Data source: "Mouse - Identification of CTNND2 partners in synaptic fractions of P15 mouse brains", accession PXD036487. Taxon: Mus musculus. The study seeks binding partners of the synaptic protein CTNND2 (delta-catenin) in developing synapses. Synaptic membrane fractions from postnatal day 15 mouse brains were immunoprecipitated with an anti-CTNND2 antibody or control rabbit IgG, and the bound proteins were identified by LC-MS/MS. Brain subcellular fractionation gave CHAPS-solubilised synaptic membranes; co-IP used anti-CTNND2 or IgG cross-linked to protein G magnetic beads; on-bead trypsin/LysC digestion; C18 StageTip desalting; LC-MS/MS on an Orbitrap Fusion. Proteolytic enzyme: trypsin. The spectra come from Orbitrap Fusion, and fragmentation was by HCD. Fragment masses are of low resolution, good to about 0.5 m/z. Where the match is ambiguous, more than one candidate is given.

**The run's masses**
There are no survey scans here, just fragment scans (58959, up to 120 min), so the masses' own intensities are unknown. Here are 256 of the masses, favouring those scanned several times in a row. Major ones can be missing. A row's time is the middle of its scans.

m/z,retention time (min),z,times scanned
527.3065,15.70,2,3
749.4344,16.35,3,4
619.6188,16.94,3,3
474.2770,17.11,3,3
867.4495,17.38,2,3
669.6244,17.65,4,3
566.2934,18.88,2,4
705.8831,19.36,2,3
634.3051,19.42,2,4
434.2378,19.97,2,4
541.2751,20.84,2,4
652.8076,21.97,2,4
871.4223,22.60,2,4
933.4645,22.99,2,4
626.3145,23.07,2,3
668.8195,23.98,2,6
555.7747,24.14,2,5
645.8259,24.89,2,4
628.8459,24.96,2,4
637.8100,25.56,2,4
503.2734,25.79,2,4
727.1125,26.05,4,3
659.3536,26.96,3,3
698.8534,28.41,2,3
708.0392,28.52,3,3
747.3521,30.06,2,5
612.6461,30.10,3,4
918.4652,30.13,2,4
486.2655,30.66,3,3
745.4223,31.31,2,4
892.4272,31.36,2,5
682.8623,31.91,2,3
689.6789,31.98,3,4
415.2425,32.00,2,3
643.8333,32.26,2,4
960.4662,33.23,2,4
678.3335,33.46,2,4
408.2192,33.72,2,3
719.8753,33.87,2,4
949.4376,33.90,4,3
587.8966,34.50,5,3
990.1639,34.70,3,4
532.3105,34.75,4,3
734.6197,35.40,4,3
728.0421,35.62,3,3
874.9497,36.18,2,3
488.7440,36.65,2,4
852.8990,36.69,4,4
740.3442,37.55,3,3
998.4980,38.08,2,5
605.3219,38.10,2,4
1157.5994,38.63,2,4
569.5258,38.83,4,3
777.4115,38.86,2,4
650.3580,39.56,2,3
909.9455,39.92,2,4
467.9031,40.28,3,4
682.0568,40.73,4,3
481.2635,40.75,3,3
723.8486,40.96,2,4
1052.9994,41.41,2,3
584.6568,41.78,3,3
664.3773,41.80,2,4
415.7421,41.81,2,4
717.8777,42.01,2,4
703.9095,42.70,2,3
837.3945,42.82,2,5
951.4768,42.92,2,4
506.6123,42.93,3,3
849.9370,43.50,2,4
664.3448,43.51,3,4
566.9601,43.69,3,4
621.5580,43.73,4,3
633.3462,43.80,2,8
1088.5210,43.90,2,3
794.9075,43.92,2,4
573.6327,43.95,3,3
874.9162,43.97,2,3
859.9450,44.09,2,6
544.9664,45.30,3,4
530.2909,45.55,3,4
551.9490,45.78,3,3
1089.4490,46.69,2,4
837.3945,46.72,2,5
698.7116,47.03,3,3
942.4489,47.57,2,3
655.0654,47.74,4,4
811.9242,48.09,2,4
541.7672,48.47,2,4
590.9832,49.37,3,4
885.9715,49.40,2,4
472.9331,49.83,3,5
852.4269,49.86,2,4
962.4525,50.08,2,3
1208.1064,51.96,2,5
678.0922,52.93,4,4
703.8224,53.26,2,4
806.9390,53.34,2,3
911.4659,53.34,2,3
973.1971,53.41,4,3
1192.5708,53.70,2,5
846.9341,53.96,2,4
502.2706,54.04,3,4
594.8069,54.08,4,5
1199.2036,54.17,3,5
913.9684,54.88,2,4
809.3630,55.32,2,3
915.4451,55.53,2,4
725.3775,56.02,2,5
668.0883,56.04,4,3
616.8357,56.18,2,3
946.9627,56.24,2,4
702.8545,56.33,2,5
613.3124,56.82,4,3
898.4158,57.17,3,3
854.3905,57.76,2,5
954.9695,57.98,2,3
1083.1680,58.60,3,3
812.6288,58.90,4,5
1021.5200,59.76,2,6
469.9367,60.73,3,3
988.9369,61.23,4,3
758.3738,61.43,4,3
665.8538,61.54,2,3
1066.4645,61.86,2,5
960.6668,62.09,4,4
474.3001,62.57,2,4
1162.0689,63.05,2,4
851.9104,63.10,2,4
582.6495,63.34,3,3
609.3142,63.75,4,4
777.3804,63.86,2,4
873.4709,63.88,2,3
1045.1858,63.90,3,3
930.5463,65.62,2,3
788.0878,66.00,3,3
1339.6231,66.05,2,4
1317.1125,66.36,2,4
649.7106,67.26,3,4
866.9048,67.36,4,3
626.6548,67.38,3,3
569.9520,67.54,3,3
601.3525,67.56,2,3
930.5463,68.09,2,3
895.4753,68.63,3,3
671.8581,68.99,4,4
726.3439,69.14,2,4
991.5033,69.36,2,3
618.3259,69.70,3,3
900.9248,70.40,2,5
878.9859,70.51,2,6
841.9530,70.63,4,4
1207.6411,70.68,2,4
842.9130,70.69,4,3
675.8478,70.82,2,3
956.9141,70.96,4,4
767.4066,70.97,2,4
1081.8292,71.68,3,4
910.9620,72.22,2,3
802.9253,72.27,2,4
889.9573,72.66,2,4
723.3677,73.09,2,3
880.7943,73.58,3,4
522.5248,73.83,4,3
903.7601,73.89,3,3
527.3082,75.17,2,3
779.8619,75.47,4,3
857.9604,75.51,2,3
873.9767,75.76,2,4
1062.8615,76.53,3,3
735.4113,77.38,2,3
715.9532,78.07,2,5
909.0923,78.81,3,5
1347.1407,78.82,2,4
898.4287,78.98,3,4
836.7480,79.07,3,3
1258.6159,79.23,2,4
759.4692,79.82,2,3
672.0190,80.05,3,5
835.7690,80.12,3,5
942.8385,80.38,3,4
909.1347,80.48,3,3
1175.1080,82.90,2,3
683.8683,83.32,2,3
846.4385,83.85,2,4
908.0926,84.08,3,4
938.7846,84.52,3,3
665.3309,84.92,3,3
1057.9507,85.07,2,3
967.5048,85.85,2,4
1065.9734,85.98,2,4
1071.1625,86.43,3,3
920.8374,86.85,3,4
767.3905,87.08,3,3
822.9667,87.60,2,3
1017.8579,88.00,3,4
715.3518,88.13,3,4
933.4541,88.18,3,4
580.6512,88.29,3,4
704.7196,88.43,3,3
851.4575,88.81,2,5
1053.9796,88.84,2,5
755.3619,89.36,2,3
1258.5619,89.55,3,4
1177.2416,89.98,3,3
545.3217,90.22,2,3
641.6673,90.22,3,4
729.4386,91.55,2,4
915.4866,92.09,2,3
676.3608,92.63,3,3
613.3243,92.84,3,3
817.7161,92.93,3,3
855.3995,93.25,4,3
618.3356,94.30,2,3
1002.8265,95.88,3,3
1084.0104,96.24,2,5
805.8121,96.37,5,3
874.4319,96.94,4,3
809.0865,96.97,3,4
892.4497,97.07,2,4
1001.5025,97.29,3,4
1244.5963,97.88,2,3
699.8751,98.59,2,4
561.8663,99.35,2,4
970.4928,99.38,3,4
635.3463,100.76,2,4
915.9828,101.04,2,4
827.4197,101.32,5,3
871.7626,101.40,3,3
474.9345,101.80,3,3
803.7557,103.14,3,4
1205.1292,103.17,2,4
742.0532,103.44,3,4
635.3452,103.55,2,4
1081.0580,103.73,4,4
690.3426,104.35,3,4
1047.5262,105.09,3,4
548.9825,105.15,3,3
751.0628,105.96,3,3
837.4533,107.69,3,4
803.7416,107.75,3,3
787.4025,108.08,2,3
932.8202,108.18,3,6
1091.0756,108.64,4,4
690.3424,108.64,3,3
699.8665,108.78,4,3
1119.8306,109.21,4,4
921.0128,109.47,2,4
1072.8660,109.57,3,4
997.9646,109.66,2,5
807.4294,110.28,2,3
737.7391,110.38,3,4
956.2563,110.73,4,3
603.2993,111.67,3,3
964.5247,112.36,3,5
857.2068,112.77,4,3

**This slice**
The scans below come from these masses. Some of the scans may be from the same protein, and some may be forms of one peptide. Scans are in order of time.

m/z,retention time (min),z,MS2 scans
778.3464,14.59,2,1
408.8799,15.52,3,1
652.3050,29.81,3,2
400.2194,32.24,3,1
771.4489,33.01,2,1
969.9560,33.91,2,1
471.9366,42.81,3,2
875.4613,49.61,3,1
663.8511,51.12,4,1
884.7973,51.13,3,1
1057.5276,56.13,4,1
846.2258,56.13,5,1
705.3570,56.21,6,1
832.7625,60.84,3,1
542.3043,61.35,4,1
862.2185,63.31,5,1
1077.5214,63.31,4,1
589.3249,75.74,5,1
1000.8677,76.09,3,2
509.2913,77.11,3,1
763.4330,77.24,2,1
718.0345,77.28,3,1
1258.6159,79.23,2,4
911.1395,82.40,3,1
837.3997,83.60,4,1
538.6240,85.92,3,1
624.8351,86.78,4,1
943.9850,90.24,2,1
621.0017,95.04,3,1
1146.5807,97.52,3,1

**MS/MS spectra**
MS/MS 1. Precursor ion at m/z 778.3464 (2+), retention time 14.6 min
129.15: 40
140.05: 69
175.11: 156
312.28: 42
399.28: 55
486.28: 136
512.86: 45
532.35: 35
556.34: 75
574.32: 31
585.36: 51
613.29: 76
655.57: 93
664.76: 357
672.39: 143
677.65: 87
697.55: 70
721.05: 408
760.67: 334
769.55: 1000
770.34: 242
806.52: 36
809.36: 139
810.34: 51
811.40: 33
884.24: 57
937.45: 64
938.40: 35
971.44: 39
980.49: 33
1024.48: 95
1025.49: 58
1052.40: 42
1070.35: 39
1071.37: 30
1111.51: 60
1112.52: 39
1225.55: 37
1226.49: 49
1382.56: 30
Top candidate: DSQNSSQHSVSSHR
How sure: very high
Source protein: Membrane-associated guanylate kinase, WW and PDZ domain-containing protein 1 (Magi1, Q6RHR9)
Marked peaks: 175.11 -> y1 or a2 | 312.28 -> y2 | 399.28 -> y3 | 486.28 -> y4 | 512.86 -> y9^2+ | 532.35 -> b5 | 556.34 -> y10^2+ | 585.36 -> y5 | 613.29 -> y11^2+ | 672.39 -> y6 | 677.65 -> y12^2+ | 721.05 -> y13^2+ | 769.55 -> p-18^2+ | 809.36 -> y7 | 810.34 -> y7 13C | 884.24 -> b8 | 937.45 -> y8 | 938.40 -> y8 13C | 971.44 -> b9 | 1024.48 -> y9 | 1025.49 -> y9 13C | 1052.40 -> b10-18 | 1070.35 -> b10 | 1071.37 -> b10 13C | 1111.51 -> y10 | 1112.52 -> y10 13C | 1225.55 -> y11 | 1226.49 -> b12-18

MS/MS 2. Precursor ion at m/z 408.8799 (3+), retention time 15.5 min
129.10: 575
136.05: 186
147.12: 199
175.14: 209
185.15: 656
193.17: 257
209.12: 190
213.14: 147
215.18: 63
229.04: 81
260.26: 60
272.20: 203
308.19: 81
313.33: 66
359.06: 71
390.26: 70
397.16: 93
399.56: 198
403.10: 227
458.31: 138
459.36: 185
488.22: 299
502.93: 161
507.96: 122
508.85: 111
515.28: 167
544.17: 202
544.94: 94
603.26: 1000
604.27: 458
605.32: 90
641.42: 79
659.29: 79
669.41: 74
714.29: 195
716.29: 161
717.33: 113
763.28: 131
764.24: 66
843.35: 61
Top candidate: HAVPCTTRSPR
How sure: very high
Source protein: Membrane-associated guanylate kinase, WW and PDZ domain-containing protein 1 (Magi1, Q6RHR9)
Marked peaks: 175.14 -> y1 | 209.12 -> b2 | 272.20 -> y2 | 308.19 -> b3 | 403.10 -> p-18^3+ | 459.36 -> y8^2+ | 515.28 -> y4 | 544.17 -> y10^2+

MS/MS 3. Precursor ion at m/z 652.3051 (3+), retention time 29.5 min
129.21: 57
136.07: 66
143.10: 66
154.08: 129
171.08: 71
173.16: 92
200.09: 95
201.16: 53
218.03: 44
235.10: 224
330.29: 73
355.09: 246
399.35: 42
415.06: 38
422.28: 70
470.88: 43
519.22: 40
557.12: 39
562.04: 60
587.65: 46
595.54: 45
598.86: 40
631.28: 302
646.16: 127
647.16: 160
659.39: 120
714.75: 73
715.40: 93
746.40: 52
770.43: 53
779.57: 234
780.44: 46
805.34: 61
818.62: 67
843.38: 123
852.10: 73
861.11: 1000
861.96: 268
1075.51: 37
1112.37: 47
Top candidate: SM(+15.99)YENRPMSPSPASGLSK
How sure: very high
Source protein: Membrane-associated guanylate kinase, WW and PDZ domain-containing protein 1 (Magi1, Q6RHR9)
Marked peaks: 129.21 -> y1-18 | 136.07 -> imm(Y) | 235.10 -> b2 | 399.35 -> b6^2+ | 422.28 -> y9^2+ | 659.39 -> y7 | 714.75 -> y14^2+ | 746.40 -> y8 | 770.43 -> y15-18^2+ | 779.57 -> y15^2+ | 843.38 -> y9 | 861.11 -> y16^2+ | 1112.37 -> b9

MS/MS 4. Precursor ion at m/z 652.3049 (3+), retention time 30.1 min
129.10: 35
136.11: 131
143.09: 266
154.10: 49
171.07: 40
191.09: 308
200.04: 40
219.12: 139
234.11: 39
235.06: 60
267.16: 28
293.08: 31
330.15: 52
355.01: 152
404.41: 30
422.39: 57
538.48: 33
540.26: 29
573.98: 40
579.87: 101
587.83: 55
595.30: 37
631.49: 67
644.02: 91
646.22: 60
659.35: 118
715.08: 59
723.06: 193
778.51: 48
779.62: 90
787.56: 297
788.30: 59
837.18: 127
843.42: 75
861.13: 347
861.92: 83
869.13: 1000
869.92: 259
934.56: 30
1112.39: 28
Same precursor as scan 3. A modification may sit on another residue here, which would move the fragments between the two sites. Recurring here: scan 3's b9, y7, y9 and y9^2+.
Top candidate: SMYENRPM(+15.99)SPSPASGLSK
How sure: high
Other possibilities: SM(+15.99)YENRPMSPSPASGLSK (very low)
Source protein: Membrane-associated guanylate kinase, WW and PDZ domain-containing protein 1 (Magi1, Q6RHR9)
Marked peaks, taking the likeliest candidate: 129.10 -> y1-18 | 136.11 -> imm(Y) | 191.09 -> a2 | 219.12 -> b2 | 234.11 -> y2 | 404.41 -> y4 | 422.39 -> y9^2+ | 579.87 -> y16^3+ | 587.83 -> y12^2+ | 659.35 -> y7 | 723.06 -> y14^2+ | 778.51 -> y15-18^2+ | 787.56 -> y15^2+ | 843.42 -> y9 | 861.13 -> b16^2+ | 869.13 -> y16^2+ | 934.56 -> y17^2+ | 1112.39 -> b9

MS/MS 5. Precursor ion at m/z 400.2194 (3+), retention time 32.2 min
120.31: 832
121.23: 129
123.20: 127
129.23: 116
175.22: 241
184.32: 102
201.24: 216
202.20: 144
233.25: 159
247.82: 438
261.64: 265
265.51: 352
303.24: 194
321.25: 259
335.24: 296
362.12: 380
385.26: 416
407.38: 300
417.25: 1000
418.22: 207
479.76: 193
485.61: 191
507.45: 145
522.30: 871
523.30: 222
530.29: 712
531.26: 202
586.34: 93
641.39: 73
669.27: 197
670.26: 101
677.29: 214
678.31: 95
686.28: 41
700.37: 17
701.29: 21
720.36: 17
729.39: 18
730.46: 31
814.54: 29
Top candidate: DLRHFLNQR
How sure: very high
Source protein: Membrane-associated guanylate kinase, WW and PDZ domain-containing protein 1 (Magi1, Q6RHR9)
Marked peaks: 175.22 -> y1 | 201.24 -> a2 | 261.64 -> b4^2+ or b6^3+ | 265.51 -> y4^2+ | 303.24 -> y2 | 335.24 -> b5^2+ | 362.12 -> y8^3+ | 385.26 -> b3 | 417.25 -> y3 | 418.22 -> y3 13C | 485.61 -> y7^2+ | 522.30 -> b4 | 523.30 -> b4 13C | 530.29 -> y4 | 531.26 -> y4 13C | 641.39 -> a5 | 669.27 -> b5 | 670.26 -> b5 13C | 677.29 -> y5 | 678.31 -> y5 13C | 814.54 -> y6

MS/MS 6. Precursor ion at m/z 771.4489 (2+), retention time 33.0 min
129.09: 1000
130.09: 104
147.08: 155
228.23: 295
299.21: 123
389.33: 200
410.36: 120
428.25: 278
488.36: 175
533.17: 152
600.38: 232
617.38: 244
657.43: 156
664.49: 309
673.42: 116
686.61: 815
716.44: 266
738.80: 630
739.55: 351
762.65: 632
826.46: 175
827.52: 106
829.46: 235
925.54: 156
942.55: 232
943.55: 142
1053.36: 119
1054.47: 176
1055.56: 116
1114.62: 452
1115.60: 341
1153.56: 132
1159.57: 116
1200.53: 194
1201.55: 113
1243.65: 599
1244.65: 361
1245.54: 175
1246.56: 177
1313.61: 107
Top candidate: GLKEGDLIVEVNKK
How sure: very high
Source protein: Membrane-associated guanylate kinase, WW and PDZ domain-containing protein 1 (Magi1, Q6RHR9)
Marked peaks: 129.09 -> y1-18 | 147.08 -> y1 | 299.21 -> b3 | 389.33 -> y3 | 410.36 -> b4-18 | 428.25 -> b4 | 488.36 -> y4 | 600.38 -> b6 or y5-17 | 617.38 -> y5 | 686.61 -> y12^2+ | 716.44 -> y6 | 762.65 -> p-18^2+ | 826.46 -> b8 | 827.52 -> b8 13C | 829.46 -> y7 | 925.54 -> b9 | 942.55 -> y8 | 943.55 -> y8 13C | 1054.47 -> b10 | 1055.56 -> b10 13C | 1114.62 -> y10 | 1115.60 -> y10 13C | 1153.56 -> b11 | 1243.65 -> y11 | 1244.65 -> y11 13C

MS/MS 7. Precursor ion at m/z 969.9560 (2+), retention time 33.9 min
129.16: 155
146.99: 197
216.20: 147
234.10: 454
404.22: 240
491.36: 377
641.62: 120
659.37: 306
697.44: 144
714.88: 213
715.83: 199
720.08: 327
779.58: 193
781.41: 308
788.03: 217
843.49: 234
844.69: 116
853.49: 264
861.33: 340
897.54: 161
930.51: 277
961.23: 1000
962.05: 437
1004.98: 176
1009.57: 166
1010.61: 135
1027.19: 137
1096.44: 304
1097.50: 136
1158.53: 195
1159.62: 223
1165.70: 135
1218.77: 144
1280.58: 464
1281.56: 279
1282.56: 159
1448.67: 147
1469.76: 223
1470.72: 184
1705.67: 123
Compared with scan 4, the neutral mass is about 16.00 Da lighter. Recurring here: scan 4's y2, y4, y7 and y9. Shifted by that mass, divided by the ion's charge: scan 4's b9 to 1096.44, b16^2+ to 853.49, y14^2+ to 714.88, y15^2+ to 779.58.
Top candidate: SMYENRPMSPSPASGLSK
How sure: very high
Source protein: Membrane-associated guanylate kinase, WW and PDZ domain-containing protein 1 (Magi1, Q6RHR9)
Marked peaks: 129.16 -> y1-18 | 146.99 -> y1 | 216.20 -> y2-18 | 234.10 -> y2 | 404.22 -> y4 | 491.36 -> y5 | 659.37 -> y7 | 714.88 -> y14^2+ | 779.58 -> y15^2+ | 781.41 -> b6 | 788.03 -> b15-18^2+ | 843.49 -> y9 | 853.49 -> b16^2+ | 861.33 -> b7-17 | 930.51 -> y10 | 961.23 -> p-18^2+ | 1009.57 -> b8 | 1010.61 -> b8 13C | 1096.44 -> b9 | 1097.50 -> b9 13C | 1158.53 -> y12 | 1280.58 -> b11 | 1281.56 -> b11 13C | 1448.67 -> b13 | 1705.67 -> b16

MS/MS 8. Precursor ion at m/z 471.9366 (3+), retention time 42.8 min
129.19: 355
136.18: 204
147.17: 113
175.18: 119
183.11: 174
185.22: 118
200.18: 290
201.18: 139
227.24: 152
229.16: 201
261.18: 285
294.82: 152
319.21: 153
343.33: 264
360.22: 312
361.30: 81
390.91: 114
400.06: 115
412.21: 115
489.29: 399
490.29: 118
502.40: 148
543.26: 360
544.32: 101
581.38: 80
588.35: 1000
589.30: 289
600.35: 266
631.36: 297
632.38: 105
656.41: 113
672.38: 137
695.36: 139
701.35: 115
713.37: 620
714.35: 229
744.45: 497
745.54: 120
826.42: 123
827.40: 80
Against scan 6, the neutral mass is about 128.10 Da lighter. Shared peaks include that scan's b8 and y1. Shifted by that mass: that scan's y3 to 261.18 (y2 here), y4 to 360.22 (y3 here), y5 to 489.29 (y4 here), y6 to 588.35 (y5 here), y7 to 701.35 (y6 here).
Top candidate: GLKEGDLIVEVNK
How sure: very high
Source protein: Membrane-associated guanylate kinase, WW and PDZ domain-containing protein 1 (Magi1, Q6RHR9)
Marked peaks: 129.19 -> y1-18 | 147.17 -> y1 | 261.18 -> y2 | 294.82 -> y5^2+ | 360.22 -> y3 | 361.30 -> y3 13C | 489.29 -> y4 | 490.29 -> y4 13C | 588.35 -> y5 | 589.30 -> y5 13C | 600.35 -> b6 | 695.36 -> b7-18 | 701.35 -> y6 | 713.37 -> b7 | 714.35 -> b7 13C | 826.42 -> b8 | 827.40 -> b8 13C

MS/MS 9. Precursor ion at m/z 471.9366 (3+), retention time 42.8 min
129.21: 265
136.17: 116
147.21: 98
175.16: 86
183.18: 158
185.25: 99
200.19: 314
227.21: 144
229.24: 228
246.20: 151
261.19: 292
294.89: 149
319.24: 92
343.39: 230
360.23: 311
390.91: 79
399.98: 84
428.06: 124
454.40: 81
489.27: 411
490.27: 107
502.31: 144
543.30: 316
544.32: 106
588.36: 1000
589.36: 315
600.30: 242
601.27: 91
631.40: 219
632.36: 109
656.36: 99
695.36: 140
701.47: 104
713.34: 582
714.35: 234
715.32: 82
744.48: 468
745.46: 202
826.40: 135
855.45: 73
Same precursor as scan 8 and at about the same time. The peaks in common include scan 8's b8, y1, y2, y3, y4, y5, y5^2+ and y6.
Top candidate: GLKEGDLIVEVNK
How sure: very high
Source protein: Membrane-associated guanylate kinase, WW and PDZ domain-containing protein 1 (Magi1, Q6RHR9)
Marked peaks: 147.21 -> y1 | 261.19 -> y2 | 294.89 -> y5^2+ | 360.23 -> y3 | 454.40 -> b9-18^2+ | 489.27 -> y4 | 490.27 -> y4 13C | 588.36 -> y5 | 589.36 -> y5 13C | 600.30 -> b6 | 601.27 -> b6 13C | 695.36 -> b7-18 | 701.47 -> y6 | 713.34 -> b7 | 714.35 -> b7 13C | 826.40 -> b8

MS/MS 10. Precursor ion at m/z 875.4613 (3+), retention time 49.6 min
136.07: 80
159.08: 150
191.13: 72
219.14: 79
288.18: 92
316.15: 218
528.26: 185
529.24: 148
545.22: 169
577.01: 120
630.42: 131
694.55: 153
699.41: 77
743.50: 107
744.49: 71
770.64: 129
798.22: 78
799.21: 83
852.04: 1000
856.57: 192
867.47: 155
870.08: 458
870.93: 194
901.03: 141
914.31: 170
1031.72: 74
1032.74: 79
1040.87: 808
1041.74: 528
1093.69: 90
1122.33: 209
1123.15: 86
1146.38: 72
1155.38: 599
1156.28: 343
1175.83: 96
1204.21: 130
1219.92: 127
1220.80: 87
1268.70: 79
Top candidate: WEGGDPGVSNQKTPTTILLTPERK
How sure: high
Source protein: Heat shock 70 kDa protein 12A (Hspa12a, Q8K0U4)
Marked peaks: 159.08 -> imm(W) | 288.18 -> a2 | 316.15 -> b2 | 545.22 -> b5 | 630.42 -> y5 | 699.41 -> b7 | 743.50 -> y6 | 770.64 -> y22^3+ | 798.22 -> b8 | 856.57 -> y7 | 867.47 -> b9-18 | 914.31 -> y16^2+ | 1031.72 -> y19-18^2+ | 1040.87 -> y19^2+ | 1146.38 -> y22-18^2+ | 1155.38 -> y22^2+ | 1219.92 -> y23^2+ | 1268.70 -> y11

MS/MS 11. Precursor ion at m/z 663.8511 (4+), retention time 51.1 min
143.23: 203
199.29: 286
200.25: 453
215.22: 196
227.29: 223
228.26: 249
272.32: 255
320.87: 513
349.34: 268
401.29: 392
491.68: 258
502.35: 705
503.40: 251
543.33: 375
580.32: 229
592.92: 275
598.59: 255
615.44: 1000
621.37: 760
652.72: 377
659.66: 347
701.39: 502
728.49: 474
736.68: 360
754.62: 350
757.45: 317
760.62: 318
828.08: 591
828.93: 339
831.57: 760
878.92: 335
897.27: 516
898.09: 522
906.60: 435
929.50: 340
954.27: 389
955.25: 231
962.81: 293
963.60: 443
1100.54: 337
Top candidate: RWEGGDPGVSNQKTPTTILLTPER
How sure: high
Source protein: Heat shock 70 kDa protein 12A (Hspa12a, Q8K0U4)
Marked peaks: 401.29 -> y3 | 502.35 -> y4 | 503.40 -> y4 13C | 615.44 -> y5 | 659.66 -> p-18^4+ | 701.39 -> b6 | 728.49 -> y6 | 906.60 -> b17^2+ | 962.81 -> b18^2+

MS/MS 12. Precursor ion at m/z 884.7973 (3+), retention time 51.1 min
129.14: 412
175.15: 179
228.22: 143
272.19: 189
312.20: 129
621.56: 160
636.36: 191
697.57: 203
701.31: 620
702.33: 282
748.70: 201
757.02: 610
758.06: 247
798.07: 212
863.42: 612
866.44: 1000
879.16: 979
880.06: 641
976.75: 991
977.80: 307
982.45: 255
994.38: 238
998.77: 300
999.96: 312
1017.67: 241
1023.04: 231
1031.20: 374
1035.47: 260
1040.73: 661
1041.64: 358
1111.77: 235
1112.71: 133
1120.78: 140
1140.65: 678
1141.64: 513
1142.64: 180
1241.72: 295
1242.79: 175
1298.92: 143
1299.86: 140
Top candidate: RWEGGDPGVSNQKTPTTILLTPER
How sure: high
Source protein: Heat shock 70 kDa protein 12A (Hspa12a, Q8K0U4)
Marked peaks: 129.14 -> a1 | 175.15 -> y1 | 621.56 -> y11^2+ | 697.57 -> b13-18^2+ | 701.31 -> b6 | 702.33 -> b6 13C | 757.02 -> b14^2+ | 879.16 -> p-18^3+ | 976.75 -> y18^2+ | 1140.65 -> y10 | 1141.64 -> y10 13C | 1241.72 -> y11 | 1242.79 -> y11 13C

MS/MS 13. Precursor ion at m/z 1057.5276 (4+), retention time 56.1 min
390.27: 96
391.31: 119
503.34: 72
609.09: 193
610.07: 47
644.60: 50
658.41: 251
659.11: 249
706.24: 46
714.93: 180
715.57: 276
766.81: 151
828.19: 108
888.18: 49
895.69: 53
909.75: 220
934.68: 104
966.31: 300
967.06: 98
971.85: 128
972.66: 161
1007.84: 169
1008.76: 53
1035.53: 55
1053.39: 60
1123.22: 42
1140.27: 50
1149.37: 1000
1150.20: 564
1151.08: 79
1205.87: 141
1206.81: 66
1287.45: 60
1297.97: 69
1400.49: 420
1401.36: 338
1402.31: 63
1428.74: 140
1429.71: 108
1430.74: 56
Top candidate: SLHTASPSHGIQVLPEYLPADAPAPDQTDSSGQKKPDPFK
How sure: high
Source protein: Membrane-associated guanylate kinase, WW and PDZ domain-containing protein 1 (Magi1, Q6RHR9)
Marked peaks: 391.31 -> y3 | 609.09 -> b12^2+ | 658.41 -> b13^2+ | 714.93 -> b14^2+ | 766.81 -> y22^3+ | 828.19 -> b16^2+ | 888.18 -> y16^2+ | 909.75 -> b17^2+ | 966.31 -> b18^2+ | 971.85 -> y27^3+ or y18^2+ | 1007.84 -> y19^2+ | 1140.27 -> y22-18^2+ | 1149.37 -> y22^2+ | 1205.87 -> y23^2+ | 1287.45 -> y24^2+ | 1400.49 -> y26^2+ | 1428.74 -> b14 | 1429.71 -> b14 13C

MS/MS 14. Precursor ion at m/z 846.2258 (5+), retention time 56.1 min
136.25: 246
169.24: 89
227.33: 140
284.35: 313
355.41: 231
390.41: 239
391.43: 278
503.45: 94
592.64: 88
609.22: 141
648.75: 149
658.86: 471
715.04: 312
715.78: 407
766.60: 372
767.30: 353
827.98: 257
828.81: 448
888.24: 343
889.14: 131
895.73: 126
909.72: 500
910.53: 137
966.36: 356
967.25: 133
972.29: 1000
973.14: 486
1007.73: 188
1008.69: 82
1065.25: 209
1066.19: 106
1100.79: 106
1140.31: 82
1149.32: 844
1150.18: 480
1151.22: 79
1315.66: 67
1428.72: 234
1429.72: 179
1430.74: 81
Same neutral mass as scan 13, at another charge and at about the same time. Shared peaks include that scan's b14^2+, b16^2+, b17^2+, b18^2+, y16^2+, y19^2+, y22^2+ and y22^3+.
Top candidate: SLHTASPSHGIQVLPEYLPADAPAPDQTDSSGQKKPDPFK
How sure: high
Source protein: Membrane-associated guanylate kinase, WW and PDZ domain-containing protein 1 (Magi1, Q6RHR9)
Marked peaks: 136.25 -> imm(Y) | 391.43 -> b8^2+ or y3 | 609.22 -> b12^2+ | 715.04 -> b14^2+ | 766.60 -> y22^3+ | 827.98 -> b16^2+ | 888.24 -> y16^2+ | 909.72 -> b17^2+ | 966.36 -> b18^2+ | 972.29 -> y18^2+ | 1007.73 -> y19^2+ | 1065.25 -> y20^2+ | 1100.79 -> y21^2+ | 1140.31 -> y22-18^2+ | 1149.32 -> y22^2+ | 1428.72 -> b14 | 1429.72 -> b14 13C

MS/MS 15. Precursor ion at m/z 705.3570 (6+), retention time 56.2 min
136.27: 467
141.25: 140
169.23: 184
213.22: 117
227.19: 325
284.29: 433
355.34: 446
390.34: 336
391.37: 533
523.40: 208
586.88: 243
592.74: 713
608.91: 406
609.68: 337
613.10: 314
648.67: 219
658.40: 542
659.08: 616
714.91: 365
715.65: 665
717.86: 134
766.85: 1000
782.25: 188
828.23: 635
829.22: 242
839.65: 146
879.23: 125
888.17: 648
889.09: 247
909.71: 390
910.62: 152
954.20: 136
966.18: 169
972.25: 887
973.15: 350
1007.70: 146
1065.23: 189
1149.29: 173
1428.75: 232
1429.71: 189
Same neutral mass as scan 14, in a different charge state and at about the same time. The peaks in common include that scan's b17^2+, b18^2+, y16^2+, y18^2+, y19^2+, y20^2+, y22^2+ and y22^3+.
Top candidate: SLHTASPSHGIQVLPEYLPADAPAPDQTDSSGQKKPDPFK
How sure: high
Source protein: Membrane-associated guanylate kinase, WW and PDZ domain-containing protein 1 (Magi1, Q6RHR9)
Marked peaks: 136.27 -> imm(Y) | 391.37 -> y3 | 608.91 -> b12^2+ | 658.40 -> b13^2+ | 714.91 -> b14^2+ | 717.86 -> y13^2+ | 766.85 -> y22^3+ | 782.25 -> y14^2+ | 828.23 -> b16^2+ | 839.65 -> y15^2+ | 888.17 -> y16^2+ | 909.71 -> b17^2+ | 966.18 -> b18^2+ | 972.25 -> y18^2+ | 1007.70 -> y19^2+ | 1065.23 -> y20^2+ | 1149.29 -> y22^2+ | 1428.75 -> b14 | 1429.71 -> b14 13C

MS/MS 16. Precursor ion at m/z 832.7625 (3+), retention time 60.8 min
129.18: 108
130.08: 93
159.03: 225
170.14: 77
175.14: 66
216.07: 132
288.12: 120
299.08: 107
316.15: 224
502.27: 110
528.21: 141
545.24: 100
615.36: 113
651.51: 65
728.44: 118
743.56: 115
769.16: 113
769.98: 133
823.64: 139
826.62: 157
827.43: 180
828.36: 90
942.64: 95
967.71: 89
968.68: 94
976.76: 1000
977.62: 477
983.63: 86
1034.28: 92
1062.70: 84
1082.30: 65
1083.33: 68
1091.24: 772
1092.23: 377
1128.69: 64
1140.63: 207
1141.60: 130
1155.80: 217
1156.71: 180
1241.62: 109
Compared with scan 10, this peptide measures about 128.10 Da lighter. The peaks in common include that scan's b2 and b5. Shifted by that mass, divided by the ion's charge: that scan's y5 to 502.27 (y4 here), y6 to 615.36 (y5 here), y7 to 728.44 (y6 here), y11 to 1140.63 (y10 here), y19^2+ to 976.76 (y18^2+ here).
Top candidate: WEGGDPGVSNQKTPTTILLTPER
How sure: very high
Source protein: Heat shock 70 kDa protein 12A (Hspa12a, Q8K0U4)
Marked peaks: 175.14 -> y1 | 288.12 -> a2 | 316.15 -> b2 | 502.27 -> y4 | 528.21 -> b5-17 | 545.24 -> b5 | 615.36 -> y5 | 651.51 -> y18^3+ | 728.44 -> y6 | 942.64 -> y8 | 967.71 -> y18-18^2+ | 976.76 -> y18^2+ | 1034.28 -> y19^2+ | 1062.70 -> y20^2+ | 1082.30 -> y21-18^2+ | 1091.24 -> y21^2+ | 1140.63 -> y10 | 1141.60 -> y10 13C | 1155.80 -> y22^2+ | 1241.62 -> y11

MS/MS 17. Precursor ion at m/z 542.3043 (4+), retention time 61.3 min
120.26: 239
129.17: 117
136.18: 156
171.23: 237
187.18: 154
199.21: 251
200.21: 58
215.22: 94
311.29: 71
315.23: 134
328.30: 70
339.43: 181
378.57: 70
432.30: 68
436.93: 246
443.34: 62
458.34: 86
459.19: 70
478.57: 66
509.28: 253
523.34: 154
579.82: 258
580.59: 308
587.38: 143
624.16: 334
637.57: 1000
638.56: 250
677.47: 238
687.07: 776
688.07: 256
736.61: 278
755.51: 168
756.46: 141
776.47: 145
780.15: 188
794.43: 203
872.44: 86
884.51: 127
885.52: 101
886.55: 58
Top candidate: VPTPNVSVVDLTCRLEKPAK
How sure: very high
Source protein: Glyceraldehyde-3-phosphate dehydrogenase (Gapdh, P16858)
Marked peaks: 129.17 -> y1-18 | 315.23 -> y3 | 443.34 -> y4 | 458.34 -> y12^3+ | 509.28 -> b5 | 523.34 -> y9^2+ | 579.82 -> y10^2+ | 624.16 -> y17^3+ | 637.57 -> y11^2+ | 687.07 -> y12^2+ | 736.61 -> y13^2+ | 776.47 -> b8-18 | 780.15 -> y14^2+ | 794.43 -> b8

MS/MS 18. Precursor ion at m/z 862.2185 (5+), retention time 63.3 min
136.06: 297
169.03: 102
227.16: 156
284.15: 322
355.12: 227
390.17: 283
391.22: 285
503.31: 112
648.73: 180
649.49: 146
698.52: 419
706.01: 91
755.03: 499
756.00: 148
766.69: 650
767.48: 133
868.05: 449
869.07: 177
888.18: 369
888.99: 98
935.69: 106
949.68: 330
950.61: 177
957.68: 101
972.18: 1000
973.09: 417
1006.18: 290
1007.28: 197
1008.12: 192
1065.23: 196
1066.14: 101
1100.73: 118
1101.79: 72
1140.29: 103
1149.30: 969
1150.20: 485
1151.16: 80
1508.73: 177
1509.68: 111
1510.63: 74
Compared with scan 15, this peptide measures about 79.96 Da heavier. Recurring here: scan 15's y3, y16^2+, y18^2+, y20^2+, y22^2+ and y22^3+. Shifted by that mass, divided by the ion's charge: that scan's b12^2+ to 648.73, b13^2+ to 698.52, b14 to 1508.73, b14^2+ to 755.03, b16^2+ to 868.05.
Top candidate: SLHTAS(+79.97)PSHGIQVLPEYLPADAPAPDQTDSSGQKKPDPFK
How sure: low
Other possibilities: SLHT(+79.97)ASPSHGIQVLPEYLPADAPAPDQTDSSGQKKPDPFK (very low); SLHTASPS(+79.97)HGIQVLPEYLPADAPAPDQTDSSGQKKPDPFK (very low); S(+79.97)LHTASPSHGIQVLPEYLPADAPAPDQTDSSGQKKPDPFK (very low)
Source protein: Membrane-associated guanylate kinase, WW and PDZ domain-containing protein 1 (Magi1, Q6RHR9)
Marked peaks, taking the likeliest candidate: 136.06 -> imm(Y) | 391.22 -> y3 | 648.73 -> b12^2+ | 698.52 -> b13^2+ | 706.01 -> b14-98^2+ | 755.03 -> b14^2+ | 766.69 -> y22^3+ | 868.05 -> b16^2+ | 888.18 -> y16^2+ | 949.68 -> b17^2+ | 972.18 -> y18^2+ | 1006.18 -> b18^2+ | 1065.23 -> y20^2+ | 1100.73 -> y21^2+ | 1140.29 -> y22-18^2+ | 1149.30 -> y22^2+ | 1508.73 -> b14 | 1509.68 -> b14 13C

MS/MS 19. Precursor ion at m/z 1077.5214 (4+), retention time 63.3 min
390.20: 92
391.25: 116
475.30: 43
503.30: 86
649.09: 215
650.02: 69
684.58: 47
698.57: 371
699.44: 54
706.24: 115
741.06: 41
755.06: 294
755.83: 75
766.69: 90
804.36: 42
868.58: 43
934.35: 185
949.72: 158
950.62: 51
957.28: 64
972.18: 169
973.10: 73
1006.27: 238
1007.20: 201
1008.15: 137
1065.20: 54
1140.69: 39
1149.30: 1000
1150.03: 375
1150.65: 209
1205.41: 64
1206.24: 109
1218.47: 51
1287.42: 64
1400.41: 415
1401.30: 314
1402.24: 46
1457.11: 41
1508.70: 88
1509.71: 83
Against scan 15, this peptide measures about 79.96 Da heavier. Recurring here: scan 15's y3, y18^2+, y20^2+, y22^2+ and y22^3+. Moved by the same mass, divided by the ion's charge: that scan's b13^2+ to 698.57, b14 to 1508.70, b14^2+ to 755.06, b17^2+ to 949.72, b18^2+ to 1006.27.
Top candidate: SLHTAS(+79.97)PSHGIQVLPEYLPADAPAPDQTDSSGQKKPDPFK
How sure: low
Other possibilities: SLHTASPS(+79.97)HGIQVLPEYLPADAPAPDQTDSSGQKKPDPFK (very low); SLHT(+79.97)ASPSHGIQVLPEYLPADAPAPDQTDSSGQKKPDPFK (very low); S(+79.97)LHTASPSHGIQVLPEYLPADAPAPDQTDSSGQKKPDPFK (very low)
Source protein: Membrane-associated guanylate kinase, WW and PDZ domain-containing protein 1 (Magi1, Q6RHR9), if the peptide is right
Marked peaks, taking the likeliest candidate: 391.25 -> y3 | 698.57 -> b13^2+ | 706.24 -> b14-98^2+ | 755.06 -> b14^2+ | 766.69 -> y22^3+ | 804.36 -> y23^3+ | 949.72 -> b17^2+ | 972.18 -> y18^2+ | 1006.27 -> b18^2+ | 1065.20 -> y20^2+ | 1149.30 -> y22^2+ | 1150.03 -> y32^3+ | 1150.65 -> b11-18 or b33^3+ | 1287.42 -> y24^2+ | 1400.41 -> y26^2+ | 1457.11 -> y27^2+ | 1508.70 -> b14 | 1509.71 -> b14 13C

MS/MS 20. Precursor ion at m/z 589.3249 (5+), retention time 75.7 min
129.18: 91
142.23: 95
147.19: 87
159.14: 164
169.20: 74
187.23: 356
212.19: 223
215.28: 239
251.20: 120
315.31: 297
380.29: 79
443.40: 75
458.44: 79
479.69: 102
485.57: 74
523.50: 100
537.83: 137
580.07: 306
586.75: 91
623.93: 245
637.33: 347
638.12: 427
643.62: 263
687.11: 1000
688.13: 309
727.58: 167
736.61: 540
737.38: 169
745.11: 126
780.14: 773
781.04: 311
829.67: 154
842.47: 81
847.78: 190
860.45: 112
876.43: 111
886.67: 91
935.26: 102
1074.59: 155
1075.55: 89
Relative to scan 17, this peptide measures about 776.40 Da heavier. The peaks in common include that scan's y3, y4, y9^2+, y10^2+, y11^2+, y12^2+, y14^2+ and y17^3+.
Top candidate: LTGMAFRVPTPNVSVVDLTCRLEKPAK
How sure: very high
Source protein: Glyceraldehyde-3-phosphate dehydrogenase (Gapdh, P16858)
Marked peaks: 129.18 -> y1-18 | 147.19 -> y1 | 187.23 -> a2 | 215.28 -> b2 | 315.31 -> y3 | 380.29 -> b7-18^2+ | 443.40 -> y4 | 523.50 -> y9^2+ | 537.83 -> b10^2+ | 580.07 -> y10^2+ | 586.75 -> b11^2+ | 623.93 -> y17^3+ | 637.33 -> y11^2+ | 643.62 -> b12^2+ | 687.11 -> y12^2+ | 727.58 -> b14-18^2+ or y13-18^2+ | 736.61 -> y13^2+ or b14^2+ | 780.14 -> y14^2+ | 829.67 -> y15^2+ | 847.78 -> y23^3+ | 876.43 -> b8 | 886.67 -> y16^2+ | 935.26 -> y17^2+ | 1074.59 -> b10 | 1075.55 -> b10 13C

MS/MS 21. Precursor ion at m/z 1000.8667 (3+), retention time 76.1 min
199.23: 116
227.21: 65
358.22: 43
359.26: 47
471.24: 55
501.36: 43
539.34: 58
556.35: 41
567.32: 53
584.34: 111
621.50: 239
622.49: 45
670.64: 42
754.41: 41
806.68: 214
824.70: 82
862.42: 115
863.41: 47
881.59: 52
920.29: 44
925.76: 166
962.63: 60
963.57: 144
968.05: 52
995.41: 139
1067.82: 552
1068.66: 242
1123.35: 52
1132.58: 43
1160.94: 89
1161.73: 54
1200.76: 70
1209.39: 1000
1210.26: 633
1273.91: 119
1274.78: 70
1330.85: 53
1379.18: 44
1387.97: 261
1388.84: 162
Top candidate: ILGGNEPGEPIYIGHIVPLGAADTDGRLR
How sure: high
Source protein: Membrane-associated guanylate kinase, WW and PDZ domain-containing protein 1 (Magi1, Q6RHR9)
Marked peaks: 199.23 -> a2 | 227.21 -> b2 | 359.26 -> y6^2+ | 501.36 -> y4 | 556.35 -> a6 | 567.32 -> b6-17 | 584.34 -> b6 | 621.50 -> y12^2+ | 806.68 -> y23^3+ | 824.70 -> y16^2+ | 925.76 -> y27^3+ | 962.63 -> y18^2+ | 963.57 -> y28^3+ | 1067.82 -> y20^2+ | 1132.58 -> y21^2+ | 1160.94 -> y22^2+ | 1209.39 -> y23^2+ | 1273.91 -> y24^2+ | 1330.85 -> y25^2+ | 1387.97 -> y27^2+

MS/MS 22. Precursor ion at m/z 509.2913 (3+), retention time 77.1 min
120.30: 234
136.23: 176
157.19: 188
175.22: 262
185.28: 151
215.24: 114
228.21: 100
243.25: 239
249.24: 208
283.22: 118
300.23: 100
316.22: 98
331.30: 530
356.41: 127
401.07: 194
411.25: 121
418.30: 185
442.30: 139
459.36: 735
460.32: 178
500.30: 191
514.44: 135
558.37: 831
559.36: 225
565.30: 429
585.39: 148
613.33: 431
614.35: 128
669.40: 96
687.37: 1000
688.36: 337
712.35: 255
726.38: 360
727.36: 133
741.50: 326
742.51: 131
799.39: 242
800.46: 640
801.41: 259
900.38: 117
Top candidate: LAEGELLLEVQGVR
How sure: very high
Source protein: Membrane-associated guanylate kinase, WW and PDZ domain-containing protein 1 (Magi1, Q6RHR9)
Marked peaks: 157.19 -> a2 or y1-18 | 175.22 -> y1 | 185.28 -> b2 | 331.30 -> y3 | 401.07 -> y7^2+ | 411.25 -> b8-18^2+ | 442.30 -> y4-17 | 459.36 -> y4 | 460.32 -> y4 13C | 500.30 -> b5 | 558.37 -> y5 | 559.36 -> y5 13C | 585.39 -> a6 | 613.33 -> b6 | 614.35 -> b6 13C | 669.40 -> y6-18 | 687.37 -> y6 | 688.36 -> y6 13C | 726.38 -> b7 | 727.36 -> b7 13C | 800.46 -> y7 | 801.41 -> y7 13C

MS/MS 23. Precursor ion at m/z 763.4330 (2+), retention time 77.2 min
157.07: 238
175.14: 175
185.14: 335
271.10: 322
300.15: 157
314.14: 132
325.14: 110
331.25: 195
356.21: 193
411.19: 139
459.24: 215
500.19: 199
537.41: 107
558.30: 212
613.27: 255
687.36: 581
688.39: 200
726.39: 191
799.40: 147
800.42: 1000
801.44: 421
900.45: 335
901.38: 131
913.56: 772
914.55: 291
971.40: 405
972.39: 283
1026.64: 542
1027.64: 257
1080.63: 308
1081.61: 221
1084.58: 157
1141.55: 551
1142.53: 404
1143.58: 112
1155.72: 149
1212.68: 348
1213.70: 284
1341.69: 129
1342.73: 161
The same neutral mass as scan 22, at another charge and at about the same time. The peaks in common include scan 22's b6, b7, y1, y3, y4, y5, y6 and y7.
Top candidate: LAEGELLLEVQGVR
How sure: very high
Source protein: Membrane-associated guanylate kinase, WW and PDZ domain-containing protein 1 (Magi1, Q6RHR9)
Marked peaks: 157.07 -> a2 or y1-18 | 175.14 -> y1 | 185.14 -> b2 | 314.14 -> b3 | 331.25 -> y3 | 459.24 -> y4 | 500.19 -> b5 | 558.30 -> y5 | 613.27 -> b6 | 687.36 -> y6 | 688.39 -> y6 13C | 726.39 -> b7 | 800.42 -> y7 | 801.44 -> y7 13C | 913.56 -> y8 | 914.55 -> y8 13C | 1026.64 -> y9 | 1027.64 -> y9 13C | 1155.72 -> y10 | 1212.68 -> y11 | 1213.70 -> y11 13C | 1341.69 -> y12

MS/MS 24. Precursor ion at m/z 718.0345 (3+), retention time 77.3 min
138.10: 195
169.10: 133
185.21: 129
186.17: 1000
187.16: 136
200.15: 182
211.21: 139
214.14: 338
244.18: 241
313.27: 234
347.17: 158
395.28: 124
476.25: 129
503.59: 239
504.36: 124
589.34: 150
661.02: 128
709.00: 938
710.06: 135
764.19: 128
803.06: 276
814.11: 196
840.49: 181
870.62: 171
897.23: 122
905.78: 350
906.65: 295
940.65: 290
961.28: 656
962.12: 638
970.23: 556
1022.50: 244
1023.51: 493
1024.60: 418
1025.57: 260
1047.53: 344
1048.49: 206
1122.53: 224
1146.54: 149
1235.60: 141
Top candidate: NVQALTHNQVVDMLIECPK
How sure: very high
Source protein: Membrane-associated guanylate kinase, WW and PDZ domain-containing protein 1 (Magi1, Q6RHR9)
Marked peaks: 186.17 -> a2 | 214.14 -> b2 | 244.18 -> y2 | 347.17 -> y3 | 395.28 -> b4-18 | 476.25 -> y4 | 503.59 -> b9^2+ or y13-18^3+ | 589.34 -> y5 | 764.19 -> b7 | 814.11 -> y14^2+ | 870.62 -> y15^2+ | 905.78 -> y16^2+ | 970.23 -> y17^2+ | 1047.53 -> y9 | 1048.49 -> y9 13C | 1146.54 -> y10

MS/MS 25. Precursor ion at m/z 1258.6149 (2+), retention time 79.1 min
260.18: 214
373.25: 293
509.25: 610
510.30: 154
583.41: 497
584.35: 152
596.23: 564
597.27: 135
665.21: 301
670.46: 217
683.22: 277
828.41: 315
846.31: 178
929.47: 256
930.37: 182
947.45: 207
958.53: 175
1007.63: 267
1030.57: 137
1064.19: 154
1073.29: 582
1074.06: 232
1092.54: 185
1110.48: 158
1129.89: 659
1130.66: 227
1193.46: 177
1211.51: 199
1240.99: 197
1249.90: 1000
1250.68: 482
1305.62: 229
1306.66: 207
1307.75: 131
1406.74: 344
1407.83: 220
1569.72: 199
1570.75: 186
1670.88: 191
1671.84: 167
Top candidate: (+42.01)-TDIHSSYTYTGSMTSATSPIILK
How sure: very high
Source protein: Isoform 3 of Catenin alpha-2 (Ctnna2, Q61301-3)
Marked peaks: 260.18 -> y2 | 373.25 -> y3 | 509.25 -> b4 | 510.30 -> b4 13C | 583.41 -> y5 | 584.35 -> y5 13C | 596.23 -> b5 | 597.27 -> b5 13C | 665.21 -> b6-18 | 670.46 -> y6 | 683.22 -> b6 | 828.41 -> b7-18 | 846.31 -> b7 | 929.47 -> y9 or b8-18 | 947.45 -> b8 | 1030.57 -> y10 | 1064.19 -> y20-18^2+ | 1073.29 -> y20^2+ | 1092.54 -> b9-18 | 1110.48 -> b9 | 1129.89 -> y21^2+ | 1193.46 -> b10-18 | 1211.51 -> b10 | 1249.90 -> p-18^2+ | 1305.62 -> y13 | 1306.66 -> y13 13C | 1406.74 -> y14 | 1407.83 -> y14 13C | 1569.72 -> y15 or b14-18 | 1670.88 -> y16 | 1671.84 -> y16 13C

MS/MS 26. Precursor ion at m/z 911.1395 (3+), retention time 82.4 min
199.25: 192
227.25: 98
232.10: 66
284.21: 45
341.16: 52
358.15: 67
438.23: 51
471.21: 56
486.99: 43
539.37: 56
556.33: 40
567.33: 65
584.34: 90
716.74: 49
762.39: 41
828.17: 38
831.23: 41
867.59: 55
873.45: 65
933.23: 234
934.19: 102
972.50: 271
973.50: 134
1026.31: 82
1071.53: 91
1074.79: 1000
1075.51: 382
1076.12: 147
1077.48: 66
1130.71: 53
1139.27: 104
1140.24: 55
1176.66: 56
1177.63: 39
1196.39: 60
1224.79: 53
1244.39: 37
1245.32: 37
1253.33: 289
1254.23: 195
Against scan 21, the neutral mass is about 269.18 Da lighter. Shared peaks include scan 21's b2 and b6. Shifted by that mass, divided by the ion's charge: scan 21's y4 to 232.10 (y2 here), y12^2+ to 486.99 (y10^2+ here), y18^2+ to 828.17 (y16^2+ here), y20^2+ to 933.23 (y18^2+ here), y22^2+ to 1026.31 (y20^2+ here).
Top candidate: ILGGNEPGEPIYIGHIVPLGAADTDGR
How sure: very high
Source protein: Membrane-associated guanylate kinase, WW and PDZ domain-containing protein 1 (Magi1, Q6RHR9)
Marked peaks: 199.25 -> a2 | 227.25 -> b2 | 232.10 -> y2 | 284.21 -> b3 | 341.16 -> b4 | 486.99 -> y10^2+ | 556.33 -> a6 | 567.33 -> b6-17 | 584.34 -> b6 | 716.74 -> y21^3+ | 762.39 -> y8 | 828.17 -> y16^2+ | 831.23 -> b16^2+ | 867.59 -> b9 | 933.23 -> y18^2+ | 972.50 -> y10 | 973.50 -> y10 13C | 1026.31 -> y20^2+ | 1071.53 -> y11 | 1074.79 -> y21^2+ | 1076.12 -> b22-18^2+ | 1077.48 -> b11 | 1139.27 -> y22^2+ | 1196.39 -> y23^2+ | 1224.79 -> y24^2+ | 1253.33 -> y25^2+

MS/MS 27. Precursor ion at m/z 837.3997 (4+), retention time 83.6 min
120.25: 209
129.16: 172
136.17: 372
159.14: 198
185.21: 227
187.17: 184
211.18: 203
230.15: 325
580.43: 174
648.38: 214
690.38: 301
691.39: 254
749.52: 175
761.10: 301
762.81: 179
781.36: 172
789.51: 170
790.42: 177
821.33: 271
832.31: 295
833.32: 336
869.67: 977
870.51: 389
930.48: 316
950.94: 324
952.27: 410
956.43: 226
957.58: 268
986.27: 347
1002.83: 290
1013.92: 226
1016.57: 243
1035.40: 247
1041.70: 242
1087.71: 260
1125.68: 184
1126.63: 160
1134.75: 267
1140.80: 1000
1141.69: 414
Top candidate: DREINSTNFGECQIPDYQEQDIFLWRK selected as M+2
How sure: high
Source protein: Membrane-associated guanylate kinase, WW and PDZ domain-containing protein 1 (Magi1, Q6RHR9)
Marked peaks: 120.25 -> imm(F) | 129.16 -> y1-18 | 136.17 -> imm(Y) | 159.14 -> imm(W) | 749.52 -> y5 | 869.67 -> y13^2+ | 930.48 -> b8 | 1041.70 -> y16^2+ | 1087.71 -> y8-18 | 1125.68 -> y18-18^2+ | 1134.75 -> y18^2+

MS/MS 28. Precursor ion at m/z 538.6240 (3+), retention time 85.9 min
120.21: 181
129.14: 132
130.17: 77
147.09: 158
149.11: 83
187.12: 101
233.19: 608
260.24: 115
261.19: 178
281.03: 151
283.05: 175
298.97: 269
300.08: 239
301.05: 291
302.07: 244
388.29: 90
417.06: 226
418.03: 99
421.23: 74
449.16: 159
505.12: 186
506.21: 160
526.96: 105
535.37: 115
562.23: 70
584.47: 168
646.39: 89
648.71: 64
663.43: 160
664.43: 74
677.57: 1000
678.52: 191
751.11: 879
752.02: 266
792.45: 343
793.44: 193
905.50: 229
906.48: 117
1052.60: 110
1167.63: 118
Top candidate: IFGEDFIEQFKIK
How sure: very high
Source protein: Heat shock 70 kDa protein 12A (Hspa12a, Q8K0U4)
Marked peaks: 120.21 -> imm(F) | 129.14 -> y1-18 | 147.09 -> y1 | 233.19 -> a2 | 260.24 -> y2 | 261.19 -> b2 | 388.29 -> y3 | 526.96 -> y8^2+ | 535.37 -> y4 | 562.23 -> b5 | 584.47 -> y9^2+ | 646.39 -> y5-17 | 648.71 -> y10^2+ | 663.43 -> y5 | 664.43 -> y5 13C | 677.57 -> y11^2+ | 751.11 -> y12^2+ | 792.45 -> y6 | 793.44 -> y6 13C | 905.50 -> y7 | 906.48 -> y7 13C | 1052.60 -> y8 | 1167.63 -> y9

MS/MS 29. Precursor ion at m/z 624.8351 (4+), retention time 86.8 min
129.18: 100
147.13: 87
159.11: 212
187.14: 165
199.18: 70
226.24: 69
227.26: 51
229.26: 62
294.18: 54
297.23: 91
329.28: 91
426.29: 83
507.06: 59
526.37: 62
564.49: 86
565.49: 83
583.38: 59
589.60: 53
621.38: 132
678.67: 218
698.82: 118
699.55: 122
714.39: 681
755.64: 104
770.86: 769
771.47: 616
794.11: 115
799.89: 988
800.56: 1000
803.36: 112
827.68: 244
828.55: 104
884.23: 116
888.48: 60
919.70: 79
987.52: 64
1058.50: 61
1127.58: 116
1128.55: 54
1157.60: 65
Top candidate: VSGLPRYDVLGVIDSCKEAVTFK
How sure: very high
Source protein: Membrane-associated guanylate kinase, WW and PDZ domain-containing protein 1 (Magi1, Q6RHR9)
Marked peaks: 129.18 -> y1-18 | 147.13 -> y1 | 159.11 -> a2 | 187.14 -> b2 | 226.24 -> b3-18 | 294.18 -> y2 | 329.28 -> a4 | 426.29 -> a5 | 507.06 -> y9^2+ | 564.49 -> y10^2+ | 698.82 -> y13^2+ | 714.39 -> y19^3+ | 755.64 -> y14^2+ | 770.86 -> y21^3+ | 794.11 -> y22-18^3+ or y22-17^3+ | 799.89 -> y22^3+ | 888.48 -> b8 | 987.52 -> b9 | 1127.58 -> y10 | 1128.55 -> y10 13C | 1157.60 -> b11

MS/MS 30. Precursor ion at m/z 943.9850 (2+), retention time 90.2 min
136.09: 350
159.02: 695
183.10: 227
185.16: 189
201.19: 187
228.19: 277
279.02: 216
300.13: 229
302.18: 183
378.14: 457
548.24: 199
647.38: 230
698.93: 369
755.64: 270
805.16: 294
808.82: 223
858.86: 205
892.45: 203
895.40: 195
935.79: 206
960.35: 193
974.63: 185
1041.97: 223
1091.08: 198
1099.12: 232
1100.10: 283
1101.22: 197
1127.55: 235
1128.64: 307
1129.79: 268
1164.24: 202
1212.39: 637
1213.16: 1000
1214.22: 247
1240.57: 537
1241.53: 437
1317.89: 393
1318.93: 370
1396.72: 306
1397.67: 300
Against scan 29, the neutral mass is about 609.36 Da lighter. Recurring here: scan 29's y10, y13^2+ and y14^2+. Shifted by that mass: scan 29's b8 to 279.02 (b2 here), b9 to 378.14 (b3 here), b11 to 548.24 (b5 here).
Top candidate: YDVLGVIDSCKEAVTFK
How sure: high
Source protein: Membrane-associated guanylate kinase, WW and PDZ domain-containing protein 1 (Magi1, Q6RHR9)
Marked peaks: 279.02 -> b2 | 378.14 -> b3 | 548.24 -> b5 | 647.38 -> b6 | 698.93 -> y13^2+ | 755.64 -> y14^2+ | 805.16 -> y15^2+ | 935.79 -> p-17^2+ | 1127.55 -> y10 | 1240.57 -> y11 | 1241.53 -> y11 13C | 1396.72 -> y13 | 1397.67 -> y13 13C

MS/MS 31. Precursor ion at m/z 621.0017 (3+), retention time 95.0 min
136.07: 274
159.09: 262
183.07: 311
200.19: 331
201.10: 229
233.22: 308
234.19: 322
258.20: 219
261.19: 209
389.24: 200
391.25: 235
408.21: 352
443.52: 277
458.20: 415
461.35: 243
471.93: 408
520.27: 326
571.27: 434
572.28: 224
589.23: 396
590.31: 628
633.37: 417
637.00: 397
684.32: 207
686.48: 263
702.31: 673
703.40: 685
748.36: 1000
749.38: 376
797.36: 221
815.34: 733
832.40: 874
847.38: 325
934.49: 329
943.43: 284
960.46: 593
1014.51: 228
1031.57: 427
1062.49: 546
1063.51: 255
Top candidate: IFQSIPIGASVDLELCR
How sure: very high
Source protein: Membrane-associated guanylate kinase, WW and PDZ domain-containing protein 1 (Magi1, Q6RHR9)
Marked peaks: 233.22 -> a2 | 261.19 -> b2 | 389.24 -> b3 | 391.25 -> y3 | 458.20 -> b4-18 | 520.27 -> y4 | 571.27 -> b5-18 | 589.23 -> b5 | 633.37 -> y5 | 637.00 -> y12^2+ | 684.32 -> y13-18^2+ | 686.48 -> b6 | 748.36 -> y6 | 749.38 -> y6 13C | 847.38 -> y7 | 934.49 -> y8 | 1014.51 -> b10 | 1062.49 -> y10 | 1063.51 -> y10 13C

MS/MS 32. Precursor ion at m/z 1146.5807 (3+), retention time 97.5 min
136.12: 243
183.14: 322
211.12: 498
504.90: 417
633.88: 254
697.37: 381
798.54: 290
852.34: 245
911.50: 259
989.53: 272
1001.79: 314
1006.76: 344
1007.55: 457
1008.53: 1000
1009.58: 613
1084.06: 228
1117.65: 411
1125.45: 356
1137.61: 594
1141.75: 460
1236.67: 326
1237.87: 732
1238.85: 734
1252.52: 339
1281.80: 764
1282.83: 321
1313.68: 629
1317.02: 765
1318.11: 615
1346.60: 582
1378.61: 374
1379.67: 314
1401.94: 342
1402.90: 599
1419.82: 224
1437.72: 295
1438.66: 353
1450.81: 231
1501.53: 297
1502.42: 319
Top candidate: EAAYQAGLASPENSEQLIIALEPEAASIYCRK selected as M+2
How sure: low
Other possibilities: EAAYQAGLASPEN(+0.98)SEQLIIALEPEAASIYCRK selected as M+1 (very low); EAAYQAGLASPENSEQ(+0.98)LIIALEPEAASIYCRK selected as M+1 (very low)
Source protein: Heat shock 70 kDa protein 12A (Hspa12a, Q8K0U4)
Marked peaks, taking the likeliest candidate: 136.12 -> imm(Y) | 183.14 -> b2-18 | 633.88 -> y11^2+ | 911.50 -> y8 | 1137.61 -> y10 | 1237.87 -> y22^2+ | 1317.02 -> y24^2+ | 1401.94 -> y26^2+ | 1437.72 -> y27^2+ | 1450.81 -> y13 | 1501.53 -> y28^2+

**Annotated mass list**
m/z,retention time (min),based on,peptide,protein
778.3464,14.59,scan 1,DSQNSSQHSVSSHR,Magi1
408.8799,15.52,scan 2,HAVPCTTRSPR,Magi1
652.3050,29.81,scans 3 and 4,SM(+15.99)YENRPMSPSPASGLSK,Magi1
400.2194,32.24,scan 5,DLRHFLNQR,Magi1
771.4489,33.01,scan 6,GLKEGDLIVEVNKK,Magi1
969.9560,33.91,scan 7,SMYENRPMSPSPASGLSK,Magi1
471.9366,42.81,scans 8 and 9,GLKEGDLIVEVNK,Magi1
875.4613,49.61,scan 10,WEGGDPGVSNQKTPTTILLTPERK,Hspa12a
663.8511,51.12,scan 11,RWEGGDPGVSNQKTPTTILLTPER,Hspa12a
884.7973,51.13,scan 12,RWEGGDPGVSNQKTPTTILLTPER,Hspa12a
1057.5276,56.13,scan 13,SLHTASPSHGIQVLPEYLPADAPAPDQTDSSGQKKPDPFK,Magi1
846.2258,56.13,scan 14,SLHTASPSHGIQVLPEYLPADAPAPDQTDSSGQKKPDPFK,Magi1
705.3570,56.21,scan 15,SLHTASPSHGIQVLPEYLPADAPAPDQTDSSGQKKPDPFK,Magi1
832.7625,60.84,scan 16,WEGGDPGVSNQKTPTTILLTPER,Hspa12a
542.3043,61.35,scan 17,VPTPNVSVVDLTCRLEKPAK,Gapdh
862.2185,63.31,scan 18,SLHTAS(+79.97)PSHGIQVLPEYLPADAPAPDQTDSSGQKKPDPFK (site uncertain),Magi1
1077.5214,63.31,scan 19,SLHTAS(+79.97)PSHGIQVLPEYLPADAPAPDQTDSSGQKKPDPFK (uncertain),"Magi1, if the peptide is right"
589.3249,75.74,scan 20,LTGMAFRVPTPNVSVVDLTCRLEKPAK,Gapdh
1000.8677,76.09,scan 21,ILGGNEPGEPIYIGHIVPLGAADTDGRLR,Magi1
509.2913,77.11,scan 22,LAEGELLLEVQGVR,Magi1
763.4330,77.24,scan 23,LAEGELLLEVQGVR,Magi1
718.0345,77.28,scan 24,NVQALTHNQVVDMLIECPK,Magi1
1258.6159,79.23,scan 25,(+42.01)-TDIHSSYTYTGSMTSATSPIILK,Ctnna2
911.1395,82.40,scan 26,ILGGNEPGEPIYIGHIVPLGAADTDGR,Magi1
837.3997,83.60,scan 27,DREINSTNFGECQIPDYQEQDIFLWRK selected as M+2,Magi1
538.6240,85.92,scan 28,IFGEDFIEQFKIK,Hspa12a
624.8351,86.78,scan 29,VSGLPRYDVLGVIDSCKEAVTFK,Magi1
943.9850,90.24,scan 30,YDVLGVIDSCKEAVTFK,Magi1
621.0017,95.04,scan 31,IFQSIPIGASVDLELCR,Magi1
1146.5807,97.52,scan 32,EAAYQAGLASPENSEQLIIALEPEAASIYCRK selected as M+2 (uncertain),Hspa12a

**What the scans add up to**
- Scans 1, 2, 3, 4, 5, 6, 7, 8, 9, 13, 14, 15, 18, 21, 22, 23, 24, 26, 27, 29, 30 and 31: 15 peptides of Membrane-associated guanylate kinase, WW and PDZ domain-containing protein 1 (Magi1, Q6RHR9). These scans cover residues 64-100, 111-119, 140-150, 530-546, 671-703, 732-785, 792-809, 813-839 and 847-875 of its 1471 residues. Scan 19 may belong here too.
- Scans 10, 11, 12, 16, 28 and 32: 5 peptides of Heat shock 70 kDa protein 12A (Hspa12a, Q8K0U4). These scans cover residues 86-110, 217-248 and 362-374 of its 675 residues.
- Scans 17 and 20: 2 peptides of Glyceraldehyde-3-phosphate dehydrogenase (Gapdh, P16858). These scans cover residues 226-252 of its 333 residues.